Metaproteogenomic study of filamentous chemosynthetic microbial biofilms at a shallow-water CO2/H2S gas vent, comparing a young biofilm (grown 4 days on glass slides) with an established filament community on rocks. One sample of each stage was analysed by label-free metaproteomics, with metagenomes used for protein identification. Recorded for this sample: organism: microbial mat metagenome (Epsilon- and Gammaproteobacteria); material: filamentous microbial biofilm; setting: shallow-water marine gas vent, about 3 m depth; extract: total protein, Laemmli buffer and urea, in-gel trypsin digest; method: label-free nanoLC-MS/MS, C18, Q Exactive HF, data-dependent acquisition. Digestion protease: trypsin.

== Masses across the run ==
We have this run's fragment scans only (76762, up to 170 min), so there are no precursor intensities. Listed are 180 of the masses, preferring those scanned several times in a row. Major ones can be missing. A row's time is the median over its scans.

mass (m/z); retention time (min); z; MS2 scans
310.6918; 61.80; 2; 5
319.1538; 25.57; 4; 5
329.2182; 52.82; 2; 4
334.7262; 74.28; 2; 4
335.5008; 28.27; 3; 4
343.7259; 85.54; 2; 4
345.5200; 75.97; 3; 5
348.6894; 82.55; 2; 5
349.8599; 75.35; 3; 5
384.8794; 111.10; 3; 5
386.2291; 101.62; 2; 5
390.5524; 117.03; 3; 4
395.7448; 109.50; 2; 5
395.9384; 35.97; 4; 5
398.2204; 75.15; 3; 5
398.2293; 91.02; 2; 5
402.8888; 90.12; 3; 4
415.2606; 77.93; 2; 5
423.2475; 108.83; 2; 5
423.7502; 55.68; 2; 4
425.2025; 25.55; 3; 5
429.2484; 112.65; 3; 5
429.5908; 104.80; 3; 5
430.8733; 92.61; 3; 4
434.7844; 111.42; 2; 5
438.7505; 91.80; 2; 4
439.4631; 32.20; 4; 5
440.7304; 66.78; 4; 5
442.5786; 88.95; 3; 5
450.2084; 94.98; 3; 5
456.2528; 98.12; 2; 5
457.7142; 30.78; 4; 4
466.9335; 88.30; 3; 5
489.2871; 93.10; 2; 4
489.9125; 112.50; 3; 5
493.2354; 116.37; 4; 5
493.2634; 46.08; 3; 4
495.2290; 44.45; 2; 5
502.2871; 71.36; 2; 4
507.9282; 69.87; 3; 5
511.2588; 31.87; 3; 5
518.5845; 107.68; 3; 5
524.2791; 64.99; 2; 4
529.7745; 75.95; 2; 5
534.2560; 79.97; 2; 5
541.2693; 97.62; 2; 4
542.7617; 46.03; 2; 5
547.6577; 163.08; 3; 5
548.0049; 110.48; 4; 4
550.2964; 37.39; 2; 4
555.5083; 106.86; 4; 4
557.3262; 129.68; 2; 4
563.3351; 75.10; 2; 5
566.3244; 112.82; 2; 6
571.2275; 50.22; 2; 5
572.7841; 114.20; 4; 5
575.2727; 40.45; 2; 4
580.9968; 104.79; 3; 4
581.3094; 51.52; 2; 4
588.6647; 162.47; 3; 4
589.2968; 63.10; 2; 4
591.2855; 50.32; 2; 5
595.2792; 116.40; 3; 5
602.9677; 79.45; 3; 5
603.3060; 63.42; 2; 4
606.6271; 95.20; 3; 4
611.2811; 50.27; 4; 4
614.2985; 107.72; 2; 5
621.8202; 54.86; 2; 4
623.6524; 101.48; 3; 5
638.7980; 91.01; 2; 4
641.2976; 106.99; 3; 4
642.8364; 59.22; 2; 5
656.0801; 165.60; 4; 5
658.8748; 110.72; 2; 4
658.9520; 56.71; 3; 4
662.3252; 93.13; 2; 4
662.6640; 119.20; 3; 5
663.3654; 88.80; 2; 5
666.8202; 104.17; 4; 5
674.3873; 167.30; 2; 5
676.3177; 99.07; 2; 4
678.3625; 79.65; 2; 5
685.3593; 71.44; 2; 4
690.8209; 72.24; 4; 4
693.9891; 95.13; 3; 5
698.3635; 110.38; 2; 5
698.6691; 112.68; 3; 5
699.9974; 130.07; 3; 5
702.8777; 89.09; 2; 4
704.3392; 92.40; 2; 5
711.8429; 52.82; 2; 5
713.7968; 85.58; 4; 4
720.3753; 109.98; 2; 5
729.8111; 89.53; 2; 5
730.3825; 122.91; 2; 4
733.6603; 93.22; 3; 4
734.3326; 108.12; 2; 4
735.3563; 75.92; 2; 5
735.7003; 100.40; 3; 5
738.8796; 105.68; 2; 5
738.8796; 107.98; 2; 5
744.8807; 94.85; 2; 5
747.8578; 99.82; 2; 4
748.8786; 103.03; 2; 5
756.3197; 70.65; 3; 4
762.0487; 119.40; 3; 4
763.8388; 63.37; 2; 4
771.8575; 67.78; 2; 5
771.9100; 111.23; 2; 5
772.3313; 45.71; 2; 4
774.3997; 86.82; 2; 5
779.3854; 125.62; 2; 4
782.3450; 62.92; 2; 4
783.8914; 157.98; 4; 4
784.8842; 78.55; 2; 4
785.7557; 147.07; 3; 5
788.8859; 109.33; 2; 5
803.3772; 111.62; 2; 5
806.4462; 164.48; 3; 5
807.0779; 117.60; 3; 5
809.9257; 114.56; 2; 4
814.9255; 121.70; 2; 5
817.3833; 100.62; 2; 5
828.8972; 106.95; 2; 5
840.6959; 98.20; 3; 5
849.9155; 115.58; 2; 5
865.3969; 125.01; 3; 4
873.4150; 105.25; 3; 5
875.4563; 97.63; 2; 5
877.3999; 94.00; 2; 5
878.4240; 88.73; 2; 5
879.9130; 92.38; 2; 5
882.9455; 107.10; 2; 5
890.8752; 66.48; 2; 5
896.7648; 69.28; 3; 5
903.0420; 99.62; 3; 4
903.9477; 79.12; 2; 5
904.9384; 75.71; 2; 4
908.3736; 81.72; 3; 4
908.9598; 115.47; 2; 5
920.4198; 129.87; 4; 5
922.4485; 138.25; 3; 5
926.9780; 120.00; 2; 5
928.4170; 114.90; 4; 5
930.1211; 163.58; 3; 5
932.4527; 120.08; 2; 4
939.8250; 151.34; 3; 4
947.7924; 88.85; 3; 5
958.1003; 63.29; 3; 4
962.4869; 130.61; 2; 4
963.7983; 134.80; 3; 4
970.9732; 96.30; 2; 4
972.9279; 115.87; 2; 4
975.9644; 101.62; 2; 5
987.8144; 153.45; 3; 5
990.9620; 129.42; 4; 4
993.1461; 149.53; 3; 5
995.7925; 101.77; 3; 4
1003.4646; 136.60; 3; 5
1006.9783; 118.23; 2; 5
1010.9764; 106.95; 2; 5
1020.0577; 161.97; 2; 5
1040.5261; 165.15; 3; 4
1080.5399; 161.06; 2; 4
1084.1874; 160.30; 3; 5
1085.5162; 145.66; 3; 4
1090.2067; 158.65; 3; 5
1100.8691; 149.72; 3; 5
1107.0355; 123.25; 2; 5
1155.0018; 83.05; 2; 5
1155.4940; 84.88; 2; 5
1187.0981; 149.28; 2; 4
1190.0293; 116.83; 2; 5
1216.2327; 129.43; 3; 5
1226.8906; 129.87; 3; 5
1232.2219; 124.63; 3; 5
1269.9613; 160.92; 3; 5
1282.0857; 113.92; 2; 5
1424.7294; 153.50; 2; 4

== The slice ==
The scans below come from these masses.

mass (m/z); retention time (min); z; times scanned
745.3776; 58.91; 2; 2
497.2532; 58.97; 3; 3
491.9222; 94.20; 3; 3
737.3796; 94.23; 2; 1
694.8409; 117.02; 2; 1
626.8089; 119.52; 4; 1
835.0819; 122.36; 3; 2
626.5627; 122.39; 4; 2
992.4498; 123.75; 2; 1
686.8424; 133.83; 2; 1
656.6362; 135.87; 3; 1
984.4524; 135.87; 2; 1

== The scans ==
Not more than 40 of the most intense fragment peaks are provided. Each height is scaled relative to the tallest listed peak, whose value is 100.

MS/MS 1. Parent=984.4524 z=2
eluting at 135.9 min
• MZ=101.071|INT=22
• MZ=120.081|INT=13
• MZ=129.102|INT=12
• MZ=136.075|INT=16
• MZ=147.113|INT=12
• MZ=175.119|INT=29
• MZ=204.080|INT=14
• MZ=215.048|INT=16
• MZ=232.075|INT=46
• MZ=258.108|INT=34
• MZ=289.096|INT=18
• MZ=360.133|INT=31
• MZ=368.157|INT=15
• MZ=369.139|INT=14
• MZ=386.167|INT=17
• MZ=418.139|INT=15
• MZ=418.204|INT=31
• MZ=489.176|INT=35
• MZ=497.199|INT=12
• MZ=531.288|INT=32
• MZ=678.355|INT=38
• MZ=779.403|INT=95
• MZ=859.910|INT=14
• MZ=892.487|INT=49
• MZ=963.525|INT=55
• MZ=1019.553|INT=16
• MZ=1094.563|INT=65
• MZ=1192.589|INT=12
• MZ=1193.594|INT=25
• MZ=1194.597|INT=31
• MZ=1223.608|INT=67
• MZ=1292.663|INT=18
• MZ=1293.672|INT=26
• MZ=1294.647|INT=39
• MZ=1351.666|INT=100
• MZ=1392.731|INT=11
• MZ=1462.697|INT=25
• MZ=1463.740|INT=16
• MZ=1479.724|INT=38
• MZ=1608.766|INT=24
Labelled peaks:
175.119 y1 +R
418.204 y3 +NE
531.288 y4 +L
678.355 y5 +F
779.403 y6 +T
892.487 y7 +I
963.525 y8 +A
1094.563 y9 +M
1223.608 y10 +Q(+0.98)
1294.647 y11 +A
1351.666 y12 +G
1479.724 y13 +Q
1608.766 y14 +E
232.075 b2 +AC(+57.02)
360.133 b3 +Q
489.176 b4 +E
1462.697 y13-NH3
859.910 y15-H2O^2+
204.080 a2
258.108 internal QE
289.096 internal C(+57.02)Q
368.157 internal QEQ-H2O
386.167 internal QEQ
418.139 internal C(+57.02)QE
101.071 Q immonium
120.081 F immonium
Peptide matches:
#1 AC(+57.02)QEQGAQ(+0.98)MAITFLNER, 99%

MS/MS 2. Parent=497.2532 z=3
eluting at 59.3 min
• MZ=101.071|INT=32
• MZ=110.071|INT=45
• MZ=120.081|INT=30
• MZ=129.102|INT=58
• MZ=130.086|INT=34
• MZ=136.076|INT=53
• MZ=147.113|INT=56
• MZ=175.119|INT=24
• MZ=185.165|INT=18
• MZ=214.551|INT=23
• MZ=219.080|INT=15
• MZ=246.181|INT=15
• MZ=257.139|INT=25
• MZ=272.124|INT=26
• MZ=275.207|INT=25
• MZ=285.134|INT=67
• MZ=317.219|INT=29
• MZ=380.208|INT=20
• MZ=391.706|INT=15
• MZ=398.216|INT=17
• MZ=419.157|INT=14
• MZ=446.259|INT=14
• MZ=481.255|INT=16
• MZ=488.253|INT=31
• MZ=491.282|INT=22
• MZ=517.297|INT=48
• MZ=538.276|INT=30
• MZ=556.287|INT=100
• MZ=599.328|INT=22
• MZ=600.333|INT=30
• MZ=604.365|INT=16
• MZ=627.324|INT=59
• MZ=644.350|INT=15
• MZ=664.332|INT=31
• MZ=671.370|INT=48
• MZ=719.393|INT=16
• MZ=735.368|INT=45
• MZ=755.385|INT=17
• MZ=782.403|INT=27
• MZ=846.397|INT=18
Labelled peaks:
147.113 y1 +K
246.181 y2 +V
317.219 y3 +A
446.259 y4 +E
517.297 y5 +A
664.332 y6 +M(+15.99)
735.368 y7 +A
285.134 b2 +HF
398.216 b3 +I
556.287 b5 +TG
627.324 b6 +A
755.385 b7 +Q
129.102 y1-H2O
130.086 y1-NH3
600.333 y6-CH4SO
671.370 y7-CH4SO
846.397 y8-NH3
380.208 b3-H2O
481.255 b4-H2O
538.276 b5-H2O
257.139 a2
599.328 a6
219.080 internal AM(+15.99)
272.124 internal AEA
419.157 internal AM(+15.99)AE
101.071 Q immonium
110.071 H immonium
120.081 F immonium
Peptide matches:
#1 HFITGAQAM(+15.99)AEAVK, 99%

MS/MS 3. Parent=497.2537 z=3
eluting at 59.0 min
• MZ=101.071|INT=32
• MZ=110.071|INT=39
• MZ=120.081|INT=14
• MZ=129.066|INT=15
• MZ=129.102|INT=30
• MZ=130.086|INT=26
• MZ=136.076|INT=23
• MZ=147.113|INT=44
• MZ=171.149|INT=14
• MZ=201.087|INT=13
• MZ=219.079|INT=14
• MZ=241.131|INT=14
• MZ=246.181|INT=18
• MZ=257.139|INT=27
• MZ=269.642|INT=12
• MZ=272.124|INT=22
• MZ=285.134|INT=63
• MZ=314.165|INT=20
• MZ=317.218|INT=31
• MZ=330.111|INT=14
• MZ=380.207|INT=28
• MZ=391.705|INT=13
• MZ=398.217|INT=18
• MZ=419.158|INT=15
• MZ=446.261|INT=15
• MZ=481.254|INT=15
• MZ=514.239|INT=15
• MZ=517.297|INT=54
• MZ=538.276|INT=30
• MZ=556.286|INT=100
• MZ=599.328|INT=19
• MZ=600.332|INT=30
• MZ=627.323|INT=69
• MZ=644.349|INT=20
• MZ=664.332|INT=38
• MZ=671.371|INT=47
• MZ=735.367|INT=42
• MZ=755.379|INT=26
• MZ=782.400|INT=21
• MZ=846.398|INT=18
Same precursor as scan 2 and at about the same time. Shared peaks include scan 2's b7, y1, y2, y3, y4, y5, y6 and y7.
Labelled peaks:
147.113 y1 +K
246.181 y2 +V
317.218 y3 +A
446.261 y4 +E
517.297 y5 +A
664.332 y6 +M(+15.99)
735.367 y7 +A
285.134 b2 +HF
398.217 b3 +I
556.286 b5 +TG
627.323 b6 +A
314.165 b6^2+
755.379 b7 +Q
129.102 y1-H2O
130.086 y1-NH3
600.332 y6-CH4SO
671.371 y7-CH4SO
846.398 y8-NH3
380.207 b3-H2O
481.254 b4-H2O
241.131 b4-H2O^2+
538.276 b5-H2O
269.642 b5-H2O^2+
514.239 b10-NH3^2+
257.139 a2
599.328 a6
129.066 internal GA
201.087 internal AE
219.079 internal AM(+15.99)
272.124 internal AEA
419.158 internal AM(+15.99)AE
101.071 Q immonium
110.071 H immonium
120.081 F immonium
Peptide matches:
#1 HFITGAQAM(+15.99)AEAVK, 99%

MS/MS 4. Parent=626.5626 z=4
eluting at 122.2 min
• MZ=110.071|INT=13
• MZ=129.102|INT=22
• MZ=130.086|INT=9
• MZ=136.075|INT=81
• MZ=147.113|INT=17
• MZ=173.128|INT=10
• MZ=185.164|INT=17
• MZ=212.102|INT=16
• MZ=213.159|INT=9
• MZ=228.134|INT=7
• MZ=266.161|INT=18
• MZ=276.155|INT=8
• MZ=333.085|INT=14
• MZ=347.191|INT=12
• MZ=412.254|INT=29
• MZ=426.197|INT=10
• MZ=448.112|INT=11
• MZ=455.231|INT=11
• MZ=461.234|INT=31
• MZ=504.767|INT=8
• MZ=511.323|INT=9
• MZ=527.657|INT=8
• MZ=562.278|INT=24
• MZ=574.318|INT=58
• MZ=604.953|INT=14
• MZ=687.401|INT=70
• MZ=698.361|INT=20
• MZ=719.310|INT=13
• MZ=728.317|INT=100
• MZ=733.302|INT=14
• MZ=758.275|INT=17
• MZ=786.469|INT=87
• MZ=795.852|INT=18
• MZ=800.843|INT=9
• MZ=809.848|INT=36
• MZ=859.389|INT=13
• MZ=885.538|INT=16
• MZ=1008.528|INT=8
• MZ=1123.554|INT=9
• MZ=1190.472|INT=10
Labelled peaks:
147.113 y1 +K
276.155 y2 +E
347.191 y3 +A
461.234 y4 +N
574.318 y5 +I
687.401 y6 +I
786.469 y7 +V
885.538 y8 +V
266.161 b2 +HK
698.361 b6
455.231 b8^2+ +PN
1008.528 b9 +V
504.767 b9^2+
1123.554 b10 +D
562.278 b10^2+
728.317 b13^2+ +C(+57.02)GD
809.848 b14^2+ +Y
859.389 b15^2+ +V
129.102 y1-H2O
130.086 y1-NH3
719.310 b13-H2O^2+
800.843 b14-H2O^2+
185.164 internal VI-CO
212.102 internal PN
213.159 internal VI
228.134 internal IN
333.085 internal DC(+57.02)G
412.254 internal IINA
426.197 internal PNVD
448.112 internal DC(+57.02)GD
110.071 H immonium
136.075 Y immonium
Peptide matches:
#1 HKPSFTPNVDC(+57.02)GDYVVIINAEK, 99%

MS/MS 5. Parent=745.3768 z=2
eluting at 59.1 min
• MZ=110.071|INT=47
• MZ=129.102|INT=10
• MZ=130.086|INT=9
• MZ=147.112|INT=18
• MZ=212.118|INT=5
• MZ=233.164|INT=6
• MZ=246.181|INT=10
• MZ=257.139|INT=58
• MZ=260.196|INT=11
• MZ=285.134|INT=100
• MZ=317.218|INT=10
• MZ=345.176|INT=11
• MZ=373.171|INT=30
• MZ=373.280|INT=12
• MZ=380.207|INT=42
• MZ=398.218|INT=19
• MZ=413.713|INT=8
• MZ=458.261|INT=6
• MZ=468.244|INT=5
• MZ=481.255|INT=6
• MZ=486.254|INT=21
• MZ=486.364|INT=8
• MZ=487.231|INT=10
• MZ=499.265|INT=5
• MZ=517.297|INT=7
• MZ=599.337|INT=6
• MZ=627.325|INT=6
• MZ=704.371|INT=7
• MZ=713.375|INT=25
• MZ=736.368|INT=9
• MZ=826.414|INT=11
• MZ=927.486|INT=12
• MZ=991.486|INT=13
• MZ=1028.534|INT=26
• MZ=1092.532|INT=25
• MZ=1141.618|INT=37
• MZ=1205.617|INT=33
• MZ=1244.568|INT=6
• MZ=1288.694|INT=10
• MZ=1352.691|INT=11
Same neutral mass as scan 3, at another charge and at about the same time. Recurring here: that scan's b2, b3, b6, y1, y2, y3 and y5.
Labelled peaks:
147.112 y1 +K
246.181 y2 +V
317.218 y3 +A
517.297 y5 +AE
991.486 y10
1092.532 y11 +T
1205.617 y12 +I
1352.691 y13 +F
285.134 b2 +HF
398.218 b3 +I
499.265 b4 +T
627.325 b6 +GA
826.414 b8 +QA
413.713 b8^2+
487.231 b9^2+ +M(+15.99)
1244.568 b12 +AEA
129.102 y1-H2O
130.086 y1-NH3
927.486 y10-CH4SO
1028.534 y11-CH4SO
1141.618 y12-CH4SO
1288.694 y13-CH4SO
380.207 b3-H2O
481.255 b4-H2O
257.139 a2
713.375 precursor-CH4SO^2+
736.368 precursor-H2O^2+
110.071 H immonium
Peptide matches:
#1 HFITGAQAM(+15.99)AEAVK, 99%

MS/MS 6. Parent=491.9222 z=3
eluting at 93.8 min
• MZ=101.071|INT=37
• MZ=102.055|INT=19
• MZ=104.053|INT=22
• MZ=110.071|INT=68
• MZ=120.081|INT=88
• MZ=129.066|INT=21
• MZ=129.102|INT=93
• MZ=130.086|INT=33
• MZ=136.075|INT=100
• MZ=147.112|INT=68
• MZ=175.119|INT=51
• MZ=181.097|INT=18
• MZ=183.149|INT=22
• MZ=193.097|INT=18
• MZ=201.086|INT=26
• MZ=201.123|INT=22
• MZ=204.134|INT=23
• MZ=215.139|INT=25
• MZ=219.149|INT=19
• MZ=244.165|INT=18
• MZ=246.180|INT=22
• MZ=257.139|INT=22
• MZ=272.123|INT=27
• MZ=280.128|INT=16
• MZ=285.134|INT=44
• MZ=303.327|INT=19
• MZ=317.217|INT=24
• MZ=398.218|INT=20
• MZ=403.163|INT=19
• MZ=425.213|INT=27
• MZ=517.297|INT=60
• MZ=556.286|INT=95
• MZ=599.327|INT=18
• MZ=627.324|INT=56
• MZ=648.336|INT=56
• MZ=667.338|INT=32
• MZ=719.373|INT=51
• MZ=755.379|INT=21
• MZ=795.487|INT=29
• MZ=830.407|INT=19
Relative to scan 2, this peptide measures about 15.99 Da lighter. The peaks in common include that scan's b3, b5, b6, b7, y1, y2, y3 and y5. Shifted by that mass: that scan's y6 to 648.336, y7 to 719.373.
Labelled peaks:
147.112 y1 +K
246.180 y2 +V
317.217 y3 +A
517.297 y5 +AE
648.336 y6 +M
719.373 y7 +A
285.134 b2 +HF
398.218 b3 +I
556.286 b5 +TG
627.324 b6 +A
755.379 b7 +Q
129.102 y1-H2O
130.086 y1-NH3
830.407 y8-NH3
257.139 a2
599.327 a6
129.066 internal GA
201.086 internal AE
215.139 internal IT
272.123 internal AEA
403.163 internal AMAE
101.071 Q immonium
102.055 E immonium
104.053 M immonium
110.071 H immonium
120.081 F immonium
Peptide matches:
#1 HFITGAQAMAEAVK, 99%

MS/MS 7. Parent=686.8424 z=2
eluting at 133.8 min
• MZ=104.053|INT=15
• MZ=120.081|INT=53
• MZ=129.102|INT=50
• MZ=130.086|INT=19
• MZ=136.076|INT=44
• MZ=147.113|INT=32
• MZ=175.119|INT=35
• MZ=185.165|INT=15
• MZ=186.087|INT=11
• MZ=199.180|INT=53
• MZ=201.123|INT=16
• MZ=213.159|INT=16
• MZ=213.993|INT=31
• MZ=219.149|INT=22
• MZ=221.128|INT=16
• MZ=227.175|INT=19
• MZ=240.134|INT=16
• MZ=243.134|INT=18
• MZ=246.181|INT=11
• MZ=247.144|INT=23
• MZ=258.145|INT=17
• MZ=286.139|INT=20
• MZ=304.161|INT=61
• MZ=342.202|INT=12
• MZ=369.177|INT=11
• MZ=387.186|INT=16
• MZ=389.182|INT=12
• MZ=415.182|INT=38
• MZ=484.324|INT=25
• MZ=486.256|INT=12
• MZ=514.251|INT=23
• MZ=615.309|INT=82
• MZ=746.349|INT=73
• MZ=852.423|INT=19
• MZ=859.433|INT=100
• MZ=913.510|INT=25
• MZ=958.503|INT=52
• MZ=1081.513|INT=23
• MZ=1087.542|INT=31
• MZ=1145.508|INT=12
Labelled peaks:
175.119 y1 +R
304.161 y2 +E
615.309 y5 +PVD
746.349 y6 +M
859.433 y7 +L
958.503 y8 +V
1087.542 y9 +E
286.139 b3 +N(+0.98)GL
415.182 b4 +E
514.251 b5 +V
258.145 a3
387.186 a4
486.256 a5
185.165 internal VL-CO
213.159 internal VL
243.134 internal LE
342.202 internal LEV
104.053 M immonium
Peptide matches:
#1 N(+0.98)GLEVLMPVDER, 98%

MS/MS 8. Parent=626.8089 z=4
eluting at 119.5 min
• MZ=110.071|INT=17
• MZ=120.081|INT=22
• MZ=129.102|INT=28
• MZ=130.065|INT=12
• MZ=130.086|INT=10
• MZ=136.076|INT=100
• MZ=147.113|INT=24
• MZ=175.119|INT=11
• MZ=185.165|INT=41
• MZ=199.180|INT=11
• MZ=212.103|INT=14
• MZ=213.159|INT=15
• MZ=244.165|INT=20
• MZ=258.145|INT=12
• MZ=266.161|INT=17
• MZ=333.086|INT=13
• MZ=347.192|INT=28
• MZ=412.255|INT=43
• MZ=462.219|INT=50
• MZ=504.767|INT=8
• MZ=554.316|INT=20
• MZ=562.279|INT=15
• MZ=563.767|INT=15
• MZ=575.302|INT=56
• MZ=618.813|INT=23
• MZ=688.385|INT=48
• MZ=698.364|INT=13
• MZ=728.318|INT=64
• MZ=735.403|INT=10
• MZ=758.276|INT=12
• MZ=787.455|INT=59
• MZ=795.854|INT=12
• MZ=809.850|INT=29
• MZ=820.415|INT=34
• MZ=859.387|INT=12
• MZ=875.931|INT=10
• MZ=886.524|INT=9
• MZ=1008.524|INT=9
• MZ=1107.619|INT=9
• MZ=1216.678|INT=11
Relative to scan 4, the neutral mass is about 0.99 Da heavier. The peaks in common include scan 4's b9, b9^2+, b10^2+, b13^2+, b14^2+, b15^2+, y1 and y3. Shifted by that mass: scan 4's y4 to 462.219, y5 to 575.302, y6 to 688.385, y7 to 787.455, y8 to 886.524.
Labelled peaks:
147.113 y1 +K
347.192 y3 +AE
462.219 y4 +N(+0.98)
575.302 y5 +I
688.385 y6 +I
787.455 y7 +V
886.524 y8 +V
266.161 b2 +HK
698.364 b6
1008.524 b9 +PNV
504.767 b9^2+
562.279 b10^2+ +D
728.318 b13^2+ +C(+57.02)GD
809.850 b14^2+ +Y
859.387 b15^2+ +V
129.102 y1-H2O
130.086 y1-NH3
258.145 y2-H2O
185.165 internal VI-CO
212.103 internal PN
213.159 internal VI
333.086 internal DC(+57.02)G
110.071 H immonium
120.081 F immonium
136.076 Y immonium
Peptide matches:
#1 HKPSFTPNVDC(+57.02)GDYVVIIN(+0.98)AEK, 99%

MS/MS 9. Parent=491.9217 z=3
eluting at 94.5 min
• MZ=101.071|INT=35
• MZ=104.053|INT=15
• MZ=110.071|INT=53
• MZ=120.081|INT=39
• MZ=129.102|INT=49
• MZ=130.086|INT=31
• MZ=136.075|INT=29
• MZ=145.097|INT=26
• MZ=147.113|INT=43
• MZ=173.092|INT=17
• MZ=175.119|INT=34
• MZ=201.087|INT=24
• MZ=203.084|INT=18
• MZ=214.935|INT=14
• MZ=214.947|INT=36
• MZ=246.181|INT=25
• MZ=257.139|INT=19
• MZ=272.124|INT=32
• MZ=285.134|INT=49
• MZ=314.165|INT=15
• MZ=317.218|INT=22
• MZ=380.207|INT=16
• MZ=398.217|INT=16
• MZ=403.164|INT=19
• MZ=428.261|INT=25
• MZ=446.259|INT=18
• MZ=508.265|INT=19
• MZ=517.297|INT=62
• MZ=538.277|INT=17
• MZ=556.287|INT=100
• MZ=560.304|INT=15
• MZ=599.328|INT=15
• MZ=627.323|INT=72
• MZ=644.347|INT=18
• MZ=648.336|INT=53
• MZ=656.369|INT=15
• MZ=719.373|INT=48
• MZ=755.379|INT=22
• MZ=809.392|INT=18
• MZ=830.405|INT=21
The same precursor as scan 6. Recurring here: scan 6's b6, b7, y1, y2, y3, y5, y6 and y7.
Labelled peaks:
147.113 y1 +K
246.181 y2 +V
317.218 y3 +A
446.259 y4 +E
517.297 y5 +A
648.336 y6 +M
719.373 y7 +A
285.134 b2 +HF
398.217 b3 +I
556.287 b5 +TG
627.323 b6 +A
314.165 b6^2+
755.379 b7 +Q
129.102 y1-H2O
130.086 y1-NH3
830.405 y8-NH3
380.207 b3-H2O
538.277 b5-H2O
809.392 b8-NH3
257.139 a2
599.328 a6
173.092 internal AE-CO
201.087 internal AE
203.084 internal AM
272.124 internal AEA
403.164 internal AMAE
101.071 Q immonium
104.053 M immonium
110.071 H immonium
120.081 F immonium
Peptide matches:
#1 HFITGAQAMAEAVK, 99%

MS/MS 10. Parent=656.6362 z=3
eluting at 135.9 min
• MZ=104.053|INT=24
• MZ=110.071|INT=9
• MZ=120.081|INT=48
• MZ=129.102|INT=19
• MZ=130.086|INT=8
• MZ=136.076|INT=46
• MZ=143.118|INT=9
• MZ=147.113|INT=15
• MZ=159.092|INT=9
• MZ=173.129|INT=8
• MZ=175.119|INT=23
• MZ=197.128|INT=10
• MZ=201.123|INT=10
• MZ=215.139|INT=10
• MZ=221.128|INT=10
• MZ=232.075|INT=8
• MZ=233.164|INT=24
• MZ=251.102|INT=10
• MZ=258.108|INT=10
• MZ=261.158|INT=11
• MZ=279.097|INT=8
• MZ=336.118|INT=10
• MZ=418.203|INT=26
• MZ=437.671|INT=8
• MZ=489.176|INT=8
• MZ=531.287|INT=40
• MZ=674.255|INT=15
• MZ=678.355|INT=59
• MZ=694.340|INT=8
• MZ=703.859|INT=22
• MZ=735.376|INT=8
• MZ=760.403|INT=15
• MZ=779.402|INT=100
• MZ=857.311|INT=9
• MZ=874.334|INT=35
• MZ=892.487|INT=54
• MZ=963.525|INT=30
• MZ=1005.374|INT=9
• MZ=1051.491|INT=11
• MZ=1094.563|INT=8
Same neutral mass as scan 1, in a different charge state and at about the same time. Shared peaks include that scan's y1, y3, y4, y5, y6, y7, y8 and y9.
Labelled peaks:
175.119 y1 +R
418.203 y3 +NE
531.287 y4 +L
678.355 y5 +F
779.402 y6 +T
892.487 y7 +I
963.525 y8 +A
1094.563 y9 +M
232.075 b2 +AC(+57.02)
489.176 b4 +QE
674.255 b6 +QG
874.334 b8 +AQ(+0.98)
1005.374 b9 +M
857.311 b8-NH3
197.128 internal IT-H2O
215.139 internal IT
233.164 internal FL-CO
258.108 internal QE
261.158 internal FL
104.053 M immonium
120.081 F immonium
Peptide matches:
#1 AC(+57.02)QEQGAQ(+0.98)MAITFLNER, 85%
#2 AC(+57.02)QEQ(+0.98)GAQMAITFLNER, 10%
The fragments leave the site open.

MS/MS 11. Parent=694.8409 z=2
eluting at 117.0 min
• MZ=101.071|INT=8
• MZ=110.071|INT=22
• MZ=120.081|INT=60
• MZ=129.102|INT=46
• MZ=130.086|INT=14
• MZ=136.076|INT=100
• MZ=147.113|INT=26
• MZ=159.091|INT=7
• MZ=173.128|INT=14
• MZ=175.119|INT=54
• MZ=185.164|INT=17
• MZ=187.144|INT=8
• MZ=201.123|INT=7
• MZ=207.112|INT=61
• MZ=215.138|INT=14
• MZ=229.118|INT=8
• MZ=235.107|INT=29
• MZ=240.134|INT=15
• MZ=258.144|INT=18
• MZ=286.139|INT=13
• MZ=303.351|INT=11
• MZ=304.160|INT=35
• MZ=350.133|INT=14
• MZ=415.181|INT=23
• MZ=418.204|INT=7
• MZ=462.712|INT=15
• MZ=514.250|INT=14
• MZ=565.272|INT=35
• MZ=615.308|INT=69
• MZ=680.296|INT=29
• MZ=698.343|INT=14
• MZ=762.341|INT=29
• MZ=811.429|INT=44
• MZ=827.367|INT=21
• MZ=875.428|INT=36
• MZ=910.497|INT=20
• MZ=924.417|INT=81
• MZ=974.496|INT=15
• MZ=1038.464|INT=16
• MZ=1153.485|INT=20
Compared with scan 7, the neutral mass is about 16.00 Da heavier. Recurring here: that scan's b3, b4, b5, y1, y2 and y5. Moved by the same mass: that scan's y6 to 762.341, y7 to 875.428, y8 to 974.496.
Labelled peaks:
175.119 y1 +R
304.160 y2 +E
615.308 y5 +PVD
762.341 y6 +M(+15.99)
875.428 y7 +L
974.496 y8 +V
286.139 b3 +N(+0.98)GL
415.181 b4 +E
514.250 b5 +V
698.343 y6-CH4SO
811.429 y7-CH4SO
910.497 y8-CH4SO
258.144 a3
Peptide matches:
#1 N(+0.98)GLEVLM(+15.99)PVDER, 98%

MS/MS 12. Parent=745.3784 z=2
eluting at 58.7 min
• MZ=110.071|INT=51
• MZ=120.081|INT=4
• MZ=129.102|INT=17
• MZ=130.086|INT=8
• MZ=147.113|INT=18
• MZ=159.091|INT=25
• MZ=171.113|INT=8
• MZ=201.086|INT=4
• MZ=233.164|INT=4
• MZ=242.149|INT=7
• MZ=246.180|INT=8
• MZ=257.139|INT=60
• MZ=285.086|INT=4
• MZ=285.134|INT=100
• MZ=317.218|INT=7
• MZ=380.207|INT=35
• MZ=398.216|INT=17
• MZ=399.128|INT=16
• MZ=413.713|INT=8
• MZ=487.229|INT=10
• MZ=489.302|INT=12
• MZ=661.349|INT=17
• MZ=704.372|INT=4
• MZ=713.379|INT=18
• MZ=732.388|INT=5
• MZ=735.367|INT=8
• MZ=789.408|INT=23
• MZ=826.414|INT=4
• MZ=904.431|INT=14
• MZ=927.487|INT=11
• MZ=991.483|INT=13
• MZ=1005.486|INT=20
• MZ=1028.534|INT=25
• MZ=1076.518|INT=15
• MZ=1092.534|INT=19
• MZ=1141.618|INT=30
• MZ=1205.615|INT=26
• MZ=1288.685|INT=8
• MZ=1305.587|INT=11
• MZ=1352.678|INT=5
Same neutral mass as scan 3, in a different charge state and at about the same time. The peaks in common include scan 3's b2, b3, y1, y2, y3 and y7.
Labelled peaks:
147.113 y1 +K
246.180 y2 +V
317.218 y3 +A
735.367 y7
991.483 y10 +GAQ
1092.534 y11 +T
1205.615 y12 +I
1352.678 y13 +F
285.134 b2 +HF
398.216 b3 +I
826.414 b8
413.713 b8^2+
487.229 b9^2+ +M(+15.99)
129.102 y1-H2O
130.086 y1-NH3
927.487 y10-CH4SO
1028.534 y11-CH4SO
1141.618 y12-CH4SO
1288.685 y13-CH4SO
380.207 b3-H2O
257.139 a2
713.379 precursor-CH4SO^2+
171.113 internal AV
201.086 internal AE
110.071 H immonium
120.081 F immonium
Peptide matches:
#1 HFITGAQAM(+15.99)AEAVK, 99%

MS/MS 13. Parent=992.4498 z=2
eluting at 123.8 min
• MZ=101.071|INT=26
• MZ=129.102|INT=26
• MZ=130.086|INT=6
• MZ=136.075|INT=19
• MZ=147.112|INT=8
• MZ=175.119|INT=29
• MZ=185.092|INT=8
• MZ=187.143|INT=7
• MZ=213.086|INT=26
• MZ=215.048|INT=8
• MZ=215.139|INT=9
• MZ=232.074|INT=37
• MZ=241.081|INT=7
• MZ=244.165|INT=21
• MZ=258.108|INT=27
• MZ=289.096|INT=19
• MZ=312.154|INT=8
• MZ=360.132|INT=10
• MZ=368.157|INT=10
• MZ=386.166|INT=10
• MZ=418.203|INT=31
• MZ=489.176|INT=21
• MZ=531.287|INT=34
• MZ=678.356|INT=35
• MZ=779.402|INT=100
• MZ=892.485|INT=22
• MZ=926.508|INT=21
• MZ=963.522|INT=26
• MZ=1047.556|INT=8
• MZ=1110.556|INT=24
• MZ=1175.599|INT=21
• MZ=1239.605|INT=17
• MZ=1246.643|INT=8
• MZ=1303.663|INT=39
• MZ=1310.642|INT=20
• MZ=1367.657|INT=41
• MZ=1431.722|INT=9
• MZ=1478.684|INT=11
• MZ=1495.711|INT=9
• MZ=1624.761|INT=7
Relative to scan 1, the neutral mass is about 15.99 Da heavier. Shared peaks include that scan's b4, y1, y3, y4, y5, y6, y7 and y8. Shifted by that mass: scan 1's y9 to 1110.556, y10 to 1239.605, y11 to 1310.642, y12 to 1367.657, y13 to 1495.711.
Labelled peaks:
175.119 y1 +R
418.203 y3 +NE
531.287 y4 +L
678.356 y5 +F
779.402 y6 +T
892.485 y7 +I
963.522 y8 +A
1110.556 y9 +M(+15.99)
1239.605 y10 +Q(+0.98)
1310.642 y11 +A
1367.657 y12 +G
1495.711 y13 +Q
1624.761 y14 +E
232.074 b2 +AC(+57.02)
360.132 b3 +Q
489.176 b4 +E
1175.599 y10-CH4SO
1246.643 y11-CH4SO
1303.663 y12-CH4SO
1431.722 y13-CH4SO
1478.684 y13-NH3
187.143 internal IT-CO
215.139 internal IT
258.108 internal QE
289.096 internal C(+57.02)Q
368.157 internal QEQ-H2O
386.166 internal QEQ
101.071 Q immonium
Peptide matches:
#1 AC(+57.02)QEQGAQ(+0.98)M(+15.99)AITFLNER, 99%

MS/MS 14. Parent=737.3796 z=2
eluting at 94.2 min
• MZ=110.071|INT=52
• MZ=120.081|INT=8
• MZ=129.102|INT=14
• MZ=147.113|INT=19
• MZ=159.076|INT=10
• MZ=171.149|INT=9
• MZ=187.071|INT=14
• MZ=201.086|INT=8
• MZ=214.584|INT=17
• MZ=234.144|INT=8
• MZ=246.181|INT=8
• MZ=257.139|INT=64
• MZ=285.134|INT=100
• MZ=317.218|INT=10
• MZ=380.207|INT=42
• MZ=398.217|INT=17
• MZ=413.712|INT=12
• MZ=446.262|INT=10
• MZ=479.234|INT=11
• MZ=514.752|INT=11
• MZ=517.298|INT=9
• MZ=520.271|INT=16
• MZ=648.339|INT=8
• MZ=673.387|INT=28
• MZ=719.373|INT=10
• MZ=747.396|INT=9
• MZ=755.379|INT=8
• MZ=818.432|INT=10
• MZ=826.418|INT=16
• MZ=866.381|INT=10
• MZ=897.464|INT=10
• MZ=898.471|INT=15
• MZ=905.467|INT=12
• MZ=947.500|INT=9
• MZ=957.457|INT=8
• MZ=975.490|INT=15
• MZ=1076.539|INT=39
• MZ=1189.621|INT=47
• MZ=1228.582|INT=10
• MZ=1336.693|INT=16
The same neutral mass as scan 6, in a different charge state and at about the same time. Recurring here: scan 6's b3, b7, y1, y2, y3, y5, y6 and y7.
Labelled peaks:
147.113 y1 +K
246.181 y2 +V
317.218 y3 +A
446.262 y4 +E
517.298 y5 +A
648.339 y6 +M
719.373 y7 +A
975.490 y10 +GAQ
1076.539 y11 +T
1189.621 y12 +I
1336.693 y13 +F
285.134 b2 +HF
398.217 b3 +I
755.379 b7
826.418 b8 +A
413.712 b8^2+
957.457 b9 +M
479.234 b9^2+
514.752 b10^2+ +A
1228.582 b12 +EA
129.102 y1-H2O
380.207 b3-H2O
257.139 a2
159.076 internal TG
201.086 internal AE
110.071 H immonium
120.081 F immonium
Peptide matches:
#1 HFITGAQAMAEAVK, 99%

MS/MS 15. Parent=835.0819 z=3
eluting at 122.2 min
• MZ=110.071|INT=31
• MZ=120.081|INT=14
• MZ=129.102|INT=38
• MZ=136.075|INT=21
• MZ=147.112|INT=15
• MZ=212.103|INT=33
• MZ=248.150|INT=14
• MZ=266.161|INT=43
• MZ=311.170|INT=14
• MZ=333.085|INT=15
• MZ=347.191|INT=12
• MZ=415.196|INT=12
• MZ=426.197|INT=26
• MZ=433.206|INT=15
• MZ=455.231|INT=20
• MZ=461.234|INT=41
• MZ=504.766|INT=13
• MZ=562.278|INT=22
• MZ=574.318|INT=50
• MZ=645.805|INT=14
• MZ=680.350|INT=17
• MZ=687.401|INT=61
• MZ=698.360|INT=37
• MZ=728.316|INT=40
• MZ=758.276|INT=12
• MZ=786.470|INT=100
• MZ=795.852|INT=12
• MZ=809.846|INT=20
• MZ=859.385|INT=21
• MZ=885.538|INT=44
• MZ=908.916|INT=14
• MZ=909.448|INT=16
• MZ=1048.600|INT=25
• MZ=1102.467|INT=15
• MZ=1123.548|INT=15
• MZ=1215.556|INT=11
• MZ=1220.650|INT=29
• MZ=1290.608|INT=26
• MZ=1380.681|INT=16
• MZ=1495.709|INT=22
The same neutral mass as scan 4, at another charge and at about the same time. The peaks in common include scan 4's b15^2+, y1, y3, y4, y5, y6, y7 and y8.
Labelled peaks:
147.112 y1 +K
347.191 y3 +AE
461.234 y4 +N
574.318 y5 +I
687.401 y6 +I
786.470 y7 +V
885.538 y8 +V
1048.600 y9 +Y
1220.650 y11 +GD
1380.681 y12 +C(+57.02)
1495.709 y13 +D
266.161 b2 +HK
698.360 b6
909.448 b8 +PN
455.231 b8^2+
504.766 b9^2+ +V
1123.548 b10 +D
562.278 b10^2+
728.316 b13^2+ +C(+57.02)GD
809.846 b14^2+ +Y
859.385 b15^2+ +V
908.916 b16^2+ +V
129.102 y1-H2O
248.150 b2-H2O
680.350 b6-H2O
212.103 internal PN
311.170 internal PNV
333.085 internal DC(+57.02)G
426.197 internal PNVD
433.206 internal PSFT
110.071 H immonium
120.081 F immonium
136.075 Y immonium
Peptide matches:
#1 HKPSFTPNVDC(+57.02)GDYVVIINAEK, 99%

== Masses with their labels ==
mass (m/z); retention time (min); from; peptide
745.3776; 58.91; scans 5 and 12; HFITGAQAM(+15.99)AEAVK
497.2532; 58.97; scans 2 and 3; HFITGAQAM(+15.99)AEAVK
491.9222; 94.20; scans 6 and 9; HFITGAQAMAEAVK
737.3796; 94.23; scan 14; HFITGAQAMAEAVK
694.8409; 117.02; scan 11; N(+0.98)GLEVLM(+15.99)PVDER
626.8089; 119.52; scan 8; HKPSFTPNVDC(+57.02)GDYVVIIN(+0.98)AEK
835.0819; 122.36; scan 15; HKPSFTPNVDC(+57.02)GDYVVIINAEK
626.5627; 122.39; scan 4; HKPSFTPNVDC(+57.02)GDYVVIINAEK
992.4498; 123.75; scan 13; AC(+57.02)QEQGAQ(+0.98)M(+15.99)AITFLNER
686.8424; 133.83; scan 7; N(+0.98)GLEVLMPVDER
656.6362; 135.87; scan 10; AC(+57.02)QEQGAQ(+0.98)MAITFLNER (site uncertain)
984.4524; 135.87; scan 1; AC(+57.02)QEQGAQ(+0.98)MAITFLNER